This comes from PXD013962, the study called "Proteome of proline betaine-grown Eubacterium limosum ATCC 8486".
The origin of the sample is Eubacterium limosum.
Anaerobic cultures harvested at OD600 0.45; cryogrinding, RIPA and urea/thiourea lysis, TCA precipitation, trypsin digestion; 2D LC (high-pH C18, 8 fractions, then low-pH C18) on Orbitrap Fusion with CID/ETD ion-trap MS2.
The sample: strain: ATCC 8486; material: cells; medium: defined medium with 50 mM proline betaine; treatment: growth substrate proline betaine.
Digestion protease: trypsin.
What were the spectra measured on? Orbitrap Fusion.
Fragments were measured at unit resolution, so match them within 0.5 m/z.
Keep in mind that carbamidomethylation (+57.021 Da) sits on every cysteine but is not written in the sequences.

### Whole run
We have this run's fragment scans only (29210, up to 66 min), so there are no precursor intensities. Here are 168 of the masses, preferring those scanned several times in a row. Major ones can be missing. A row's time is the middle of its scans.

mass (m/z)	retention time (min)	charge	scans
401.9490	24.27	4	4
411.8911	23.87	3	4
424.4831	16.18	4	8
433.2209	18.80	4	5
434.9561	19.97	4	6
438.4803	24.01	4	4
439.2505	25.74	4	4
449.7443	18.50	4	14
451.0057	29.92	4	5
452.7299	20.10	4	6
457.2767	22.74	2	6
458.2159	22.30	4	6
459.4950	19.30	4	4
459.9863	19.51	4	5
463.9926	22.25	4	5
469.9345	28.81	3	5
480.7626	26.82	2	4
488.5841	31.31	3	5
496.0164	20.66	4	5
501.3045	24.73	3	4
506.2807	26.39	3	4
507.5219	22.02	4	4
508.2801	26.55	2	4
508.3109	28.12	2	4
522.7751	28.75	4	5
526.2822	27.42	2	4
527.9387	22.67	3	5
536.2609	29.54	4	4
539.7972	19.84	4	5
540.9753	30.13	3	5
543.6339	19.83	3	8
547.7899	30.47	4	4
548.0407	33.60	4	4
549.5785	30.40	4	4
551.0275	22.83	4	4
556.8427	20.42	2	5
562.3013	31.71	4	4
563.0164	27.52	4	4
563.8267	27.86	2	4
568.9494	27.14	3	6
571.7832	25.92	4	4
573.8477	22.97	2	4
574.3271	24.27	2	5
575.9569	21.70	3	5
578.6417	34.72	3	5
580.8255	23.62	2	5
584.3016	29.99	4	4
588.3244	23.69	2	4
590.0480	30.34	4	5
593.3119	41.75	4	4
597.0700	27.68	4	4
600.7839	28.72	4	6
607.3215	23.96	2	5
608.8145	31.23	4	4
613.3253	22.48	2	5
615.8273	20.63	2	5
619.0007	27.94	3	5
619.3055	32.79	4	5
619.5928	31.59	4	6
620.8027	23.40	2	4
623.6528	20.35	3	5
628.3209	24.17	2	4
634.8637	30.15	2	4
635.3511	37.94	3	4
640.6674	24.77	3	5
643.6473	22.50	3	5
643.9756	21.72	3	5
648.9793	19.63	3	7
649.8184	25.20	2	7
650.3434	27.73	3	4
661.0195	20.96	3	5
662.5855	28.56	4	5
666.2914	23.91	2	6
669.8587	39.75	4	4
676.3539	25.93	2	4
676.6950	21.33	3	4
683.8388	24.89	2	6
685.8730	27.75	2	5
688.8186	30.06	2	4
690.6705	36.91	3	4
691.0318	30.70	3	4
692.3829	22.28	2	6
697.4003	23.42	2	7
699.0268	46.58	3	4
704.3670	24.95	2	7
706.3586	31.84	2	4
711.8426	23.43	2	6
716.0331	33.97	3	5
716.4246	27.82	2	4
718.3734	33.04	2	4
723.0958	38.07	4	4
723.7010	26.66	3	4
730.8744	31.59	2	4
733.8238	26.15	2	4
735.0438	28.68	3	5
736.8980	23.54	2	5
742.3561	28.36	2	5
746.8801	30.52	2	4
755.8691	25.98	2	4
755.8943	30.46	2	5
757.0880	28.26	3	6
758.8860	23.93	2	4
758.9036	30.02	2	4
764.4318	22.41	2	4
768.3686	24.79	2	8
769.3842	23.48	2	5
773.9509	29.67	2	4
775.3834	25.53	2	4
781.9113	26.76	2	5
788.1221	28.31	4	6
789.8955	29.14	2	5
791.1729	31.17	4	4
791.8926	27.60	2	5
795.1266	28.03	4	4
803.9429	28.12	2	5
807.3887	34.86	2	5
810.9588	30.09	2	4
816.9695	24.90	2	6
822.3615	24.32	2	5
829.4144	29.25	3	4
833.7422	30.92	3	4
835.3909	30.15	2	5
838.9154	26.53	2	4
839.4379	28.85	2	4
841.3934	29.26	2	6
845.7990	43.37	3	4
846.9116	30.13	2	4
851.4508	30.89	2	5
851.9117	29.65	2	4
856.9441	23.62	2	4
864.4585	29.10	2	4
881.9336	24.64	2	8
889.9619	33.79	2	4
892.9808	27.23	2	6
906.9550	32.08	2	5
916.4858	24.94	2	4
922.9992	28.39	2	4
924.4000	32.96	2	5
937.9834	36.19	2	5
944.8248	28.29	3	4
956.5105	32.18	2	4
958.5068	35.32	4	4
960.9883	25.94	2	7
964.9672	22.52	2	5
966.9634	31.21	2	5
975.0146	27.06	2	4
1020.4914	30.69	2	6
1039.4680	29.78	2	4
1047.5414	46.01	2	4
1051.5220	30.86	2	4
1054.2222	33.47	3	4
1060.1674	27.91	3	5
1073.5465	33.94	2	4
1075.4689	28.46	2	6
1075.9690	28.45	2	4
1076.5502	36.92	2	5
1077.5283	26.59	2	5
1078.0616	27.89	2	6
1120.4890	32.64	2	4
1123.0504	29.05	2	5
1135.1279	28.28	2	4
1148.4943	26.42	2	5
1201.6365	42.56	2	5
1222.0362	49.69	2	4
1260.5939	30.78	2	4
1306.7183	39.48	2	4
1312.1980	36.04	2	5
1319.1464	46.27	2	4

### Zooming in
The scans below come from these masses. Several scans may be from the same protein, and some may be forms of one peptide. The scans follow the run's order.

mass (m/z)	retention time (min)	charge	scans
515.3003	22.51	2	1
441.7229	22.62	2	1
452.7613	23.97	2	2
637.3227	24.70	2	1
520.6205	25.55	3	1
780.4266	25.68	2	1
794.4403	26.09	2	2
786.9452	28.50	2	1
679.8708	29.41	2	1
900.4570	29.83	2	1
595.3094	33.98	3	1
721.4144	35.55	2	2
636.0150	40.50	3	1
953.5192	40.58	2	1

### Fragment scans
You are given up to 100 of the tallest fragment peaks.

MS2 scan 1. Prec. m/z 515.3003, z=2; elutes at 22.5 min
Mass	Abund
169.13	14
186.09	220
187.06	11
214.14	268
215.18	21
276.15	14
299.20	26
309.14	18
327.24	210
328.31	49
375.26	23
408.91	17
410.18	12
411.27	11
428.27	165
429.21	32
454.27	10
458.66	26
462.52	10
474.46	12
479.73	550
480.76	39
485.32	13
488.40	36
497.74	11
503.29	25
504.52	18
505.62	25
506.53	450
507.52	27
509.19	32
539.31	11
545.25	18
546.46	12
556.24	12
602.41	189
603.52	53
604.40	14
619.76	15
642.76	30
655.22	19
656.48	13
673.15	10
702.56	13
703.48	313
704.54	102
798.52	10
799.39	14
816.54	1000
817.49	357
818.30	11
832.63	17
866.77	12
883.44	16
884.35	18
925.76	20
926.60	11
Explained peaks: 375.26 [y3], 602.41 [y6], 703.48 [y7], 816.54 [y8], 214.14 [b2], 327.24 [b3], 428.27 [b4], 186.09 [a2], 299.20 [a3], 506.53 [p-H2O^2], 429.21 [b4+i], 603.52 [y6+i], 704.54 [y7+i], 817.49 [y8+i]
Plausible peptides:
1) NVLTGAVVEK - near certain, 99%
Source protein: Elongation factor P (efp, A0AAC9QU78)

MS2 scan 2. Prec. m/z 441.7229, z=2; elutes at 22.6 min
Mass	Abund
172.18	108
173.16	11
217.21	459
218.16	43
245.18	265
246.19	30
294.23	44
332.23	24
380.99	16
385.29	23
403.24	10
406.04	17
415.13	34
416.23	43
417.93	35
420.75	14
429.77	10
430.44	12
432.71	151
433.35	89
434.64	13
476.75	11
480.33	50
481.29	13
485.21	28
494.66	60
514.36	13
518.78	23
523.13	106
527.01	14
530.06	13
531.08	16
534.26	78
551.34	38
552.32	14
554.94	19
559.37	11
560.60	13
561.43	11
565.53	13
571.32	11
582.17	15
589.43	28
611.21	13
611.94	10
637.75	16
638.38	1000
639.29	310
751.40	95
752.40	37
Explained peaks: 294.23 [y2], 480.33 [y4], 551.34 [y5], 638.38 [y6], 751.40 [y7], 245.18 [b2], 332.23 [b3], 589.43 [b6], 534.26 [y5-NH3], 385.29 [b4-H2O], 217.21 [a2], 432.71 [p-H2O^2], 481.29 [y4+i], 552.32 [y5+i], 639.29 [y6+i], 752.40 [y7+i]
Plausible peptides:
1) MISAGEFK - near certain, 99%
Source protein: Elongation factor P (efp, A0AAC9QU78)

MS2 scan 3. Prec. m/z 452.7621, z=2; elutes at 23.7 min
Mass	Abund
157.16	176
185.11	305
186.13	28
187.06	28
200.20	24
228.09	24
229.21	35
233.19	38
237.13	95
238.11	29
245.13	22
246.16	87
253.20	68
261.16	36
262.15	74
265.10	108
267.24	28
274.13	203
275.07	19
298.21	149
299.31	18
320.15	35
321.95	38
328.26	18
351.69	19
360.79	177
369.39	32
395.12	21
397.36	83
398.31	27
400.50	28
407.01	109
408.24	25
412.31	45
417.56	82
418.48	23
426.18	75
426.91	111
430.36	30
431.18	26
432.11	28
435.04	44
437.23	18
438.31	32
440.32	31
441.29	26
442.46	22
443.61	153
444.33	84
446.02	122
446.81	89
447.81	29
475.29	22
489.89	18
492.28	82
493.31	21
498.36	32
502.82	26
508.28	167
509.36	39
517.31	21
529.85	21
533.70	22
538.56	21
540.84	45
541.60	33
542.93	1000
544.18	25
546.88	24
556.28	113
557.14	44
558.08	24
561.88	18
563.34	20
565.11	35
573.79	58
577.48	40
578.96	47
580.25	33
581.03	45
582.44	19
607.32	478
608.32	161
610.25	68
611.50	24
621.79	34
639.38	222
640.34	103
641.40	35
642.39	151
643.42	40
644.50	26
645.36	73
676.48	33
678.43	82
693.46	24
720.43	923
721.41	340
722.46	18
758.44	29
Explained peaks: 508.28 [y4], 607.32 [y5], 720.43 [y6], 360.79 [y6^2], 185.11 [b2], 298.21 [b3], 397.36 [b4], 498.36 [b5], 758.44 [b7], 157.16 [a2], 443.61 [p-H2O^2], 398.31 [b4+i], 509.36 [y4+i], 608.32 [y5+i], 721.41 [y6+i]
Plausible peptides:
1) ALIVTMEK - near certain, 99%
Source protein: Large ribosomal subunit protein uL4 (rplD, A0AAC9W202)

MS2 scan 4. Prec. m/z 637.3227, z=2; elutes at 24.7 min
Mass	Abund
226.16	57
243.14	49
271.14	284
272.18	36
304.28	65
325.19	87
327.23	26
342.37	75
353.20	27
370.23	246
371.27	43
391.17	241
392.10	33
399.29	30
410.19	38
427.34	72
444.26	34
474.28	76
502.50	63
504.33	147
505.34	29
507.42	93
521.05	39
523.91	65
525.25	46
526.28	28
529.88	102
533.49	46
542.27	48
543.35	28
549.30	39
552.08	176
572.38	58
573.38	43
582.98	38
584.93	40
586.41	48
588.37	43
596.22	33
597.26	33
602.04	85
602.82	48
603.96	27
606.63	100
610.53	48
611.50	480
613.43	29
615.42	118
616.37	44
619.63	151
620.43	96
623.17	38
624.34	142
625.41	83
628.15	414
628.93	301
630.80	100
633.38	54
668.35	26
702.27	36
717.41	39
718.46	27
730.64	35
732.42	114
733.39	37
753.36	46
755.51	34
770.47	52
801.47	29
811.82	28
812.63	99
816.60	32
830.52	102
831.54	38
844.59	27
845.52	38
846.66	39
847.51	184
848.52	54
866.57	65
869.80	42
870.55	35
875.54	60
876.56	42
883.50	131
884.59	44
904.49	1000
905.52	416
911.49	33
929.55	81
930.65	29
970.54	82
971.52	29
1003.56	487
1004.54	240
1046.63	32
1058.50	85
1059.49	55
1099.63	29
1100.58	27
Explained peaks: 304.28 [y2], 391.17 [y3], 504.33 [y4], 633.38 [y5], 732.42 [y6], 847.51 [y7], 904.49 [y8], 1003.56 [y9], 552.08 [y10^2], 271.14 [b3], 370.23 [b4], 427.34 [b5], 542.27 [b6], 770.47 [b8], 883.50 [b9], 970.54 [b10], 1099.63 [b11], 615.42 [y5-H2O], 830.52 [y7-NH3], 353.20 [b4-NH3], 410.19 [b5-NH3], 525.25 [b6-NH3], 624.34 [b7-NH3], 753.36 [b8-NH3], 866.57 [b9-NH3], 243.14 [a3], 399.29 [a5], 628.15 [p-H2O^2], 371.27 [b4+i], 392.10 [y3+i], 505.34 [y4+i], 733.39 [y6+i], 831.54 [y7-NH3+i], 848.52 [y7+i], 884.59 [b9+i], 905.52 [y8+i], 971.52 [b10+i], 1004.54 [y9+i]
Plausible peptides:
1) GNVVGDVELSER - near certain, 99%
Source protein: Large ribosomal subunit protein uL4 (rplD, A0AAC9W202)

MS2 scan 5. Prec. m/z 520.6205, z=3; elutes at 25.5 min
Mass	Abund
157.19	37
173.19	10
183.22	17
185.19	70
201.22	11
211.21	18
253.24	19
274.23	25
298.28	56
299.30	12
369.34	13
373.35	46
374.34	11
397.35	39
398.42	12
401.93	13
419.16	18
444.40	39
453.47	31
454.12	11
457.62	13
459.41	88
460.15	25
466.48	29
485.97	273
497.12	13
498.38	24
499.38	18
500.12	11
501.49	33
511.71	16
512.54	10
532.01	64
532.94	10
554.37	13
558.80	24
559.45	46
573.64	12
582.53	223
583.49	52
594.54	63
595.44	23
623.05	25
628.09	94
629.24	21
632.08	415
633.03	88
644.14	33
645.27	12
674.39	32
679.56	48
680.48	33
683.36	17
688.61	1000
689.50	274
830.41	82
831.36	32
Compared with scan 3, the neutral mass is about 655.33 Da heavier. The peaks in common include that scan's b2, b3, b4 and b5. Shifted by that mass, divided by the ion's charge: scan 3's y6^2 to 688.61 (y12^2 here).
Explained peaks: 274.23 [y2], 373.35 [y3], 444.40 [y4], 559.45 [y5], 674.39 [y6], 466.48 [y8^2], 532.01 [y9^2], 582.53 [y10^2], 632.08 [y11^2], 688.61 [y12^2], 459.41 [y12^3], 185.19 [b2], 298.28 [b3], 397.35 [b4], 498.38 [b5], 501.49 [b9^2], 558.80 [b10^2], 594.54 [b11^2], 644.14 [b12^2], 374.34 [y3+i], 398.42 [b4+i]
Plausible peptides:
1) ALIVTMEKDDAVVR - near certain, 99%
Source protein: Large ribosomal subunit protein uL4 (rplD, A0AAC9W202)

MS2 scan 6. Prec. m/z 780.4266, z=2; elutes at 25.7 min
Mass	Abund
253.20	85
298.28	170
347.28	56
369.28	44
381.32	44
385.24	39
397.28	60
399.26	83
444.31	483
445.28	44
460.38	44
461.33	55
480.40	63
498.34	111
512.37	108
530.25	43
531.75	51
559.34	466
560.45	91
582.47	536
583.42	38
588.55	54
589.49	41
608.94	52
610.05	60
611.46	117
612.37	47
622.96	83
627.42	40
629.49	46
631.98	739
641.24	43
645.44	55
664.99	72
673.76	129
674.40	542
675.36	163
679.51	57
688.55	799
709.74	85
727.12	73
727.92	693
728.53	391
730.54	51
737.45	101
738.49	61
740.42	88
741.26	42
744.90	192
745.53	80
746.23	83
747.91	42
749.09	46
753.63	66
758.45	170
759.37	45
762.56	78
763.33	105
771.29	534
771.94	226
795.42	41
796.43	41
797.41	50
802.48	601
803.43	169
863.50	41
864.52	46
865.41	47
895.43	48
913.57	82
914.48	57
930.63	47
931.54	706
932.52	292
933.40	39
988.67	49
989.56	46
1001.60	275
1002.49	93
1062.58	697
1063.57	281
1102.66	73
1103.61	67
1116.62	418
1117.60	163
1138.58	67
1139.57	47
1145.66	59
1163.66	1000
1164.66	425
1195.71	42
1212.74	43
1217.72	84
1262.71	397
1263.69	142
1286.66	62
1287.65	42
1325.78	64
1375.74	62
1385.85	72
Same neutral mass as scan 5, at another charge and at about the same time. The peaks in common include that scan's b4, b5, y4, y5, y6, y10^2, y11^2 and y12^2.
Explained peaks: 444.31 [y4], 559.34 [y5], 674.40 [y6], 802.48 [y7], 931.54 [y8], 1062.58 [y9], 1163.66 [y10], 582.47 [y10^2], 1262.71 [y11], 631.98 [y11^2], 1375.74 [y12], 688.55 [y12^2], 744.90 [y13^2], 298.28 [b3], 397.28 [b4], 498.34 [b5], 629.49 [b6], 758.45 [b7], 1001.60 [b9], 1116.62 [b10], 1286.66 [b12], 1385.85 [b13], 913.57 [y8-H2O], 1145.66 [y10-H2O], 622.96 [y11-H2O^2], 480.40 [b5-H2O], 611.46 [b6-H2O], 740.42 [b7-H2O], 369.28 [a4], 771.29 [p-H2O^2], 445.28 [y4+i], 560.45 [y5+i], 675.36 [y6+i], 741.26 [b7-H2O+i], 759.37 [b7+i], 803.43 [y7+i], 932.52 [y8+i], 1002.49 [b9+i], 1063.57 [y9+i], 1117.60 [b10+i], 1164.66 [y10+i], 1263.69 [y11+i], 1287.65 [b12+i]
Plausible peptides:
1) ALIVTMEKDDAVVR - near certain, 99%
Source protein: Large ribosomal subunit protein uL4 (rplD, A0AAC9W202)

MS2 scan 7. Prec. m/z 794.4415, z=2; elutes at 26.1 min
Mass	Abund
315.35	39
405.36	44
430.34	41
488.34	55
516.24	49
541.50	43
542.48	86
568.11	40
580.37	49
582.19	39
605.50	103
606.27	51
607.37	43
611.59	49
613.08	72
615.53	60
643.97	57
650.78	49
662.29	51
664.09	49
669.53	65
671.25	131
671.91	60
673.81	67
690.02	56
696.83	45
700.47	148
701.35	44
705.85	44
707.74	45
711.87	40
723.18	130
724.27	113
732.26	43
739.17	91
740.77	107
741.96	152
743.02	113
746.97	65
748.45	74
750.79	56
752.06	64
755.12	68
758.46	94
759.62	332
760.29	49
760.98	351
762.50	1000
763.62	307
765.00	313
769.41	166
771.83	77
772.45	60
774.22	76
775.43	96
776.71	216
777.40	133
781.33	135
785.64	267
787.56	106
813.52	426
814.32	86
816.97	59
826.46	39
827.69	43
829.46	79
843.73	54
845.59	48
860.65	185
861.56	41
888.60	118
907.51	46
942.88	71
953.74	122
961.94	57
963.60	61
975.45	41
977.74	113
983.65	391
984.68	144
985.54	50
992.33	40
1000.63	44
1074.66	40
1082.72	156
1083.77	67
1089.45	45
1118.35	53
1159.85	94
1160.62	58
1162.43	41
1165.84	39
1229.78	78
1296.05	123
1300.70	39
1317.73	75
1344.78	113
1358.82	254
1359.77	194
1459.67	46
Explained peaks: 315.35 [y3], 542.48 [y5], 700.47 [y7], 813.52 [y8], 983.65 [y10], 1082.72 [y11], 1229.78 [y12], 1358.82 [y13], 605.50 [b5], 662.29 [b6], 775.43 [b7], 888.60 [b8], 1344.78 [b13], 758.46 [b7-NH3], 785.64 [p-H2O^2], 701.35 [y7+i], 984.68 [y10+i], 1083.77 [y11+i], 1359.77 [y13+i]
Plausible peptides:
1) TKEM(ox)VGILSAINAPK - near certain, 99%
Source protein: Large ribosomal subunit protein uL4 (rplD, A0AAC9W202)

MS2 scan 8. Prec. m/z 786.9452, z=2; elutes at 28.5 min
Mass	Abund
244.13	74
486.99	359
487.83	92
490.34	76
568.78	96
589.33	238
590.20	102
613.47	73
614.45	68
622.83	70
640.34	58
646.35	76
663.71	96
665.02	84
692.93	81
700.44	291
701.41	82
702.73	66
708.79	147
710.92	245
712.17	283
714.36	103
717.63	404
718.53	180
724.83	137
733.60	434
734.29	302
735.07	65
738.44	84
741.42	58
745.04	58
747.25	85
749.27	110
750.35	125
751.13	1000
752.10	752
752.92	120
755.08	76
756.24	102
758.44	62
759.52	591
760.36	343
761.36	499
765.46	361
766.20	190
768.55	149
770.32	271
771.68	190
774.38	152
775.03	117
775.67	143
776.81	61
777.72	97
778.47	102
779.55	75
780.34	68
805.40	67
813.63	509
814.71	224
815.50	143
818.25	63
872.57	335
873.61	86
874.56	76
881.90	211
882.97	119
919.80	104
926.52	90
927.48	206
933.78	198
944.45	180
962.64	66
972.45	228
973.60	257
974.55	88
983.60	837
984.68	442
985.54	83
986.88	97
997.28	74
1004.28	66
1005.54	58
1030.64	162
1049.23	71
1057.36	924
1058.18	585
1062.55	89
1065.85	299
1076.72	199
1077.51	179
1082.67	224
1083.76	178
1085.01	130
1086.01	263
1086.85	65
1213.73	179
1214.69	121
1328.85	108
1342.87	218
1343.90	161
Explained peaks: 244.13 [y2], 613.47 [y6], 700.44 [y7], 813.63 [y8], 926.52 [y9], 983.60 [y10], 1082.67 [y11], 1213.73 [y12], 1342.87 [y13], 490.34 [b4], 589.33 [b5], 646.35 [b6], 759.52 [b7], 872.57 [b8], 1030.64 [b10], 1328.85 [b13], 741.42 [b7-H2O], 777.72 [p-H2O^2], 590.20 [b5+i], 701.41 [y7+i], 760.36 [b7+i], 814.71 [y8+i], 873.61 [b8+i], 984.68 [y10+i], 1083.76 [y11+i], 1214.69 [y12+i], 1343.90 [y13+i]
Plausible peptides:
1) TKEMVGILSAINAPK as its M+1 isotope - near certain, 99%
Source protein: Large ribosomal subunit protein uL4 (rplD, A0AAC9W202)

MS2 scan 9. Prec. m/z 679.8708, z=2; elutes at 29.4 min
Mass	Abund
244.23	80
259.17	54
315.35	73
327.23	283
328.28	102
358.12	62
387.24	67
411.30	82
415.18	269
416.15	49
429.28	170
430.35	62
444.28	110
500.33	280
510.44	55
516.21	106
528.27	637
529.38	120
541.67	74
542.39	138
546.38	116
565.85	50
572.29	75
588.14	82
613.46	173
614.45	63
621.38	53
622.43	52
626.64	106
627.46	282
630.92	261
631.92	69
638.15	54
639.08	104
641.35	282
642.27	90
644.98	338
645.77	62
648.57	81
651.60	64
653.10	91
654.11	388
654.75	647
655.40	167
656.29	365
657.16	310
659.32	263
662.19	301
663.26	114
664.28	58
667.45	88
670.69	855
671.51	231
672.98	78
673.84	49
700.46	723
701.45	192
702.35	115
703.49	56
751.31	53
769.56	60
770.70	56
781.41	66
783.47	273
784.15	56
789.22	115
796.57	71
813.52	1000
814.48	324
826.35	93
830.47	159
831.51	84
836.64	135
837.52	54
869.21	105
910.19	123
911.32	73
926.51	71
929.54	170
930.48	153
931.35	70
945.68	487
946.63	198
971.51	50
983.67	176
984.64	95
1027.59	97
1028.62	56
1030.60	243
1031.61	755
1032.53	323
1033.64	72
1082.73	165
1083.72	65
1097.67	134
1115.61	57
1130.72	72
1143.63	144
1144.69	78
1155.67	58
Against scan 7, the neutral mass is about 229.14 Da lighter. Recurring here: that scan's y3, y5, y7, y8, y10 and y11. Moved by the same mass: scan 7's b7 to 546.38 (b5 here), b8 to 659.32 (b6 here), b13 to 1115.61 (b11 here).
Explained peaks: 244.23 [y2], 315.35 [y3], 429.28 [y4], 542.39 [y5], 613.46 [y6], 700.46 [y7], 813.52 [y8], 926.51 [y9], 983.67 [y10], 1082.73 [y11], 546.38 [b5], 659.32 [b6], 1115.61 [b11], 411.30 [y4-H2O], 796.57 [y8-NH3], 259.17 [b2-H2O], 358.12 [b3-H2O], 415.18 [b4-H2O], 528.27 [b5-H2O], 641.35 [b6-H2O], 1027.59 [b10-NH3], 1097.67 [b11-H2O], 670.69 [p-H2O^2], 416.15 [b4-H2O+i], 430.35 [y4+i], 529.38 [b5-H2O+i], 614.45 [y6+i], 642.27 [b6-H2O+i], 701.45 [y7+i], 814.48 [y8+i], 984.64 [y10+i], 1028.62 [b10-NH3+i], 1083.72 [y11+i]
Plausible peptides:
1) EM(ox)VGILSAINAPK - near certain, 99%
Source protein: Large ribosomal subunit protein uL4 (rplD, A0AAC9W202)

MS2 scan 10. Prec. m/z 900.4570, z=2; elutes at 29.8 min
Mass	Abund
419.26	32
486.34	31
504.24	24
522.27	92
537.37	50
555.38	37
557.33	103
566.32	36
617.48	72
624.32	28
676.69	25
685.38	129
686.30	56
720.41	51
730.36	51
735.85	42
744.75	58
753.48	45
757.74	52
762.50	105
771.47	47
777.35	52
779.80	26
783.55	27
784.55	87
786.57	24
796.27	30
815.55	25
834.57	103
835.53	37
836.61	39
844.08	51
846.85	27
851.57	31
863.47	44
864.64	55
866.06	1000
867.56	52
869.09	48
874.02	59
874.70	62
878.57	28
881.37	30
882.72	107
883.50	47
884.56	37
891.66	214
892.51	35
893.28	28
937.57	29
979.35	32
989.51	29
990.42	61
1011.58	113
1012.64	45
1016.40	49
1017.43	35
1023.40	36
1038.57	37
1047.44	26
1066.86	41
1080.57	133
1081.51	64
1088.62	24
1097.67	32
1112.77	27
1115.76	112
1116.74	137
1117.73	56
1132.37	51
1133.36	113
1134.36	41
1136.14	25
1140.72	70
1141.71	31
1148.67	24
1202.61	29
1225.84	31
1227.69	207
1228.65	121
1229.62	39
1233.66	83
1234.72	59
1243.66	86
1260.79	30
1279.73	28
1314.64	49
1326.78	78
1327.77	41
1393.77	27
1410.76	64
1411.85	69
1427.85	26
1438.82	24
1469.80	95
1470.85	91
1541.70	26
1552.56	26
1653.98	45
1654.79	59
Explained peaks: 522.27 [y4], 685.38 [y5], 784.55 [y6], 1011.58 [y8], 1140.72 [y9], 1227.69 [y10], 1326.78 [y11], 1427.85 [y12], 815.55 [y14^2], 1115.76 [b11], 1393.77 [b13], 1653.98 [b15], 1410.76 [y12-NH3], 555.38 [b6-H2O], 771.47 [b8-H2O], 1097.67 [b11-H2O], 1260.79 [b12-H2O], 891.66 [p-H2O^2], 686.30 [y5+i], 1012.64 [y8+i], 1141.71 [y9+i], 1228.65 [y10+i], 1327.77 [y11+i], 1411.85 [y12-NH3+i]
Plausible peptides:
1) VATTTVSELNVYDM(ox)LK - near certain, 99%
Source protein: Large ribosomal subunit protein uL4 (rplD, A0AAC9W202)

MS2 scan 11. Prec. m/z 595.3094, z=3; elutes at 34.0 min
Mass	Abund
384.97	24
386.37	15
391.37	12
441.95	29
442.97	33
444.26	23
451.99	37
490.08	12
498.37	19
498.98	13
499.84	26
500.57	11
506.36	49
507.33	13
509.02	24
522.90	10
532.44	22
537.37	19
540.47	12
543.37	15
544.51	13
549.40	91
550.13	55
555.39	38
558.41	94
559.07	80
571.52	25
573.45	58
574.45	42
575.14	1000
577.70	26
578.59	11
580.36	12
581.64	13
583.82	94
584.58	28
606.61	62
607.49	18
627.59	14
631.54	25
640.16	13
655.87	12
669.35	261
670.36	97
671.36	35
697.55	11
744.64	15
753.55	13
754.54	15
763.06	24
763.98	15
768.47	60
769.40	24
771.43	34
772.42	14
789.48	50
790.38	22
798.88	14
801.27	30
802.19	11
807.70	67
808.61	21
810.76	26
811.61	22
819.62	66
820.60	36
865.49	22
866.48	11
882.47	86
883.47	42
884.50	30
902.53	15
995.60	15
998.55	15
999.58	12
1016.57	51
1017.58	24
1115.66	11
Relative to scan 10, the neutral mass is about 15.99 Da lighter. Moved by the same mass, divided by the ion's charge: that scan's y4 to 506.36, y5 to 669.35, y6 to 768.47, y14^2 to 807.70.
Explained peaks: 506.36 [y4], 669.35 [y5], 768.47 [y6], 882.47 [y7], 606.61 [y10^2], 807.70 [y14^2], 573.45 [b6], 789.48 [b8], 451.99 [b9^2], 1016.57 [b10], 558.41 [b11^2], 763.06 [b14^2], 819.62 [b15^2], 865.49 [y7-NH3], 555.39 [b6-H2O], 771.43 [b8-H2O], 549.40 [b11-H2O^2], 507.33 [y4+i], 670.36 [y5+i], 769.40 [y6+i], 772.42 [b8-H2O+i], 790.38 [b8+i], 866.48 [y7-NH3+i], 883.47 [y7+i], 1017.58 [b10+i]
Plausible peptides:
1) VATTTVSELNVYDMLK - near certain, 99%
Source protein: Large ribosomal subunit protein uL4 (rplD, A0AAC9W202)

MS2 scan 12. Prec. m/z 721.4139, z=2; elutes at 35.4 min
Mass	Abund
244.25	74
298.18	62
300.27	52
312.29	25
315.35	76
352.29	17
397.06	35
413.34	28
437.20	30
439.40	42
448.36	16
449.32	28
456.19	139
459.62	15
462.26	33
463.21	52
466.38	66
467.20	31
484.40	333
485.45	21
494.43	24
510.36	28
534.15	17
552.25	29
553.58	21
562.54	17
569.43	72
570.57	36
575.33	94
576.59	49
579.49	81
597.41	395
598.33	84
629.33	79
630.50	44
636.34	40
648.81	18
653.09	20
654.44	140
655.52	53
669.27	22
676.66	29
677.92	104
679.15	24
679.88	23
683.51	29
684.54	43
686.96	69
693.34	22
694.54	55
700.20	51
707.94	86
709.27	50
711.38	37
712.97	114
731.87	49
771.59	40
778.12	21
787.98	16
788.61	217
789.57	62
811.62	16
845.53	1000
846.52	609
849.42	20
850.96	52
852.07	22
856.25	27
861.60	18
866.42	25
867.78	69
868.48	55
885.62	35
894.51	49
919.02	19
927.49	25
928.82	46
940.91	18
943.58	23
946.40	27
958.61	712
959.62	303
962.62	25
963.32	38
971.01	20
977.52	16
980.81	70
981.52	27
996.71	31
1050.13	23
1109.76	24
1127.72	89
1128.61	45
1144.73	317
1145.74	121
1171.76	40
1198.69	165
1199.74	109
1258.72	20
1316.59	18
Explained peaks: 244.25 [y2], 315.35 [y3], 462.26 [y4], 575.33 [y5], 788.61 [y8], 845.53 [y9], 958.61 [y10], 1144.73 [y11], 677.92 [y13^2], 484.40 [b4], 597.41 [b5], 654.44 [b6], 711.38 [b7], 1127.72 [b11], 1198.69 [b12], 771.59 [y8-NH3], 466.38 [b4-H2O], 579.49 [b5-H2O], 636.34 [b6-H2O], 962.62 [b10-H2O], 1109.76 [b11-H2O], 456.19 [a4], 569.43 [a5], 683.51 [a7], 485.45 [b4+i], 598.33 [b5+i], 655.52 [b6+i], 789.57 [y8+i], 846.52 [y9+i], 959.62 [y10+i], 1128.61 [b11+i], 1145.74 [y11+i], 1199.74 [b12+i]
Plausible peptides:
1) SPLWIGGGVIFAPK - near certain, 99%
Source protein: Large ribosomal subunit protein uL4 (rplD, A0AAC9W202)

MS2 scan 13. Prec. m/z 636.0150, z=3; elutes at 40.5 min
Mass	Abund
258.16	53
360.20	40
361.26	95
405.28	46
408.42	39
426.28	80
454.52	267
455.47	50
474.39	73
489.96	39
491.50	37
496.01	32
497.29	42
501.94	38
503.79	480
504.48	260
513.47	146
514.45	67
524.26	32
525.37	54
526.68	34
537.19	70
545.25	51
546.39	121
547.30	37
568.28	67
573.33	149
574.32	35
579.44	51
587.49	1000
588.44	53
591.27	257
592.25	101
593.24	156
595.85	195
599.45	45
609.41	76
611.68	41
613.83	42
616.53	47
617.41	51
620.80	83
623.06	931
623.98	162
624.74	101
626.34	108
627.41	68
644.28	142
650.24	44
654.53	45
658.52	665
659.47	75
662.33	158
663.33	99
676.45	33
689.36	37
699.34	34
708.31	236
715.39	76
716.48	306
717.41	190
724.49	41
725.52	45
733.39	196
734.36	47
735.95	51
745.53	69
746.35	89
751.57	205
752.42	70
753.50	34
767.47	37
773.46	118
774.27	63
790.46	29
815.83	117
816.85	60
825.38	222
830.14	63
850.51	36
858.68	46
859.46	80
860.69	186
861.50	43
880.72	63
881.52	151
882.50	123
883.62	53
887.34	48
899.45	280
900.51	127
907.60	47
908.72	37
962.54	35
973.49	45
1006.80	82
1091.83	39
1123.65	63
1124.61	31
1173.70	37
Explained peaks: 361.26 [y3], 474.39 [y4], 716.48 [y6], 962.54 [y8], 1173.70 [y10], 623.06 [y11^2], 658.52 [y12^2], 751.57 [y14^2], 825.38 [y15^2], 860.69 [y16^2], 258.16 [b3], 405.28 [b4], 591.27 [b6], 662.33 [b7], 733.39 [b8], 546.39 [b11^2], 595.85 [b12^2], 773.46 [b15^2], 573.33 [b6-H2O], 644.28 [b7-H2O], 715.39 [b8-H2O], 587.49 [y5 or y10^2], 574.32 [b6-H2O+i], 592.25 [b6+i], 734.36 [b8+i]
Plausible peptides:
1) GEAFSVAAPNFVELLITK - near certain, 99%
Source protein: Elongation factor P (efp, A0AAC9QU78)

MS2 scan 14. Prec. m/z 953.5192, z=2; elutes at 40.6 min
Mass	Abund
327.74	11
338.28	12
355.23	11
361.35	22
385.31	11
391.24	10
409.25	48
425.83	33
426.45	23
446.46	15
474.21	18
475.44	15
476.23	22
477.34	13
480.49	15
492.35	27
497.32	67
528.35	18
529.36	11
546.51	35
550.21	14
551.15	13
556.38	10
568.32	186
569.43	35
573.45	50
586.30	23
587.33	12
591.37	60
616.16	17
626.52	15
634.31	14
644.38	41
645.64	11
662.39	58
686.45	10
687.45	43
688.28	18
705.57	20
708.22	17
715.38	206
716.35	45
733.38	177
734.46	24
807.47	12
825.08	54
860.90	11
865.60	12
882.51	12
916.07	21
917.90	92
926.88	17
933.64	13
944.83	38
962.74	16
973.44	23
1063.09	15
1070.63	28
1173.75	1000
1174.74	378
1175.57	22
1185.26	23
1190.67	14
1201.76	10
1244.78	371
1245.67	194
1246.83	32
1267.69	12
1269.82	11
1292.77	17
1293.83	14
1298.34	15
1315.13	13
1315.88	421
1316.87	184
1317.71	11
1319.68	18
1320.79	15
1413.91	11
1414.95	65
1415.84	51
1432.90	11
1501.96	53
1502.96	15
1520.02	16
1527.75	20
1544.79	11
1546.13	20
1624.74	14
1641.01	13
Same neutral mass as scan 13, at another charge and at about the same time. Recurring here: that scan's b6, b7, b8, y3, y10 and y15^2.
Explained peaks: 361.35 [y3], 1173.75 [y10], 1244.78 [y11], 1315.88 [y12], 1414.95 [y13], 1501.96 [y14], 825.08 [y15^2], 492.35 [b5], 591.37 [b6], 662.39 [b7], 733.38 [b8], 916.07 [y17-H2O^2], 573.45 [b6-H2O], 644.38 [b7-H2O], 715.38 [b8-H2O], 705.57 [a8], 716.35 [b8-H2O+i], 734.46 [b8+i], 1174.74 [y10+i], 1245.67 [y11+i], 1316.87 [y12+i], 1502.96 [y14+i]
Plausible peptides:
1) GEAFSVAAPNFVELLITK - near certain, 99%
Source protein: Elongation factor P (efp, A0AAC9QU78)

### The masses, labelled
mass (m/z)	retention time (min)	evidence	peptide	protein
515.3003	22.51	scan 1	NVLTGAVVEK	efp
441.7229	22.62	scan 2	MISAGEFK	efp
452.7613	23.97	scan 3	ALIVTMEK	rplD
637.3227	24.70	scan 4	GNVVGDVELSER	rplD
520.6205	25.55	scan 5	ALIVTMEKDDAVVR	rplD
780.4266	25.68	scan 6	ALIVTMEKDDAVVR	rplD
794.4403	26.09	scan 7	TKEM(ox)VGILSAINAPK	rplD
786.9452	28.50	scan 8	TKEMVGILSAINAPK as its M+1 isotope	rplD
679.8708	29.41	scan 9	EM(ox)VGILSAINAPK	rplD
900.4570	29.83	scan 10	VATTTVSELNVYDM(ox)LK	rplD
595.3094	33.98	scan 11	VATTTVSELNVYDMLK	rplD
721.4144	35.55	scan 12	SPLWIGGGVIFAPK	rplD
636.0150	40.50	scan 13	GEAFSVAAPNFVELLITK	efp
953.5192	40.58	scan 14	GEAFSVAAPNFVELLITK	efp

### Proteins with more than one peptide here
- Scans 1, 2, 13 and 14: 3 peptides of Elongation factor P (efp, A0AAC9QU78). These scans cover residues 1-8, 43-52 and 118-135 of its 185 residues.
- Scans 3, 4, 5, 6, 7, 8, 9, 10, 11 and 12: 7 peptides of Large ribosomal subunit protein uL4 (rplD, A0AAC9W202). These scans cover residues 11-22, 80-93, 136-164 and 172-187 of its 206 residues.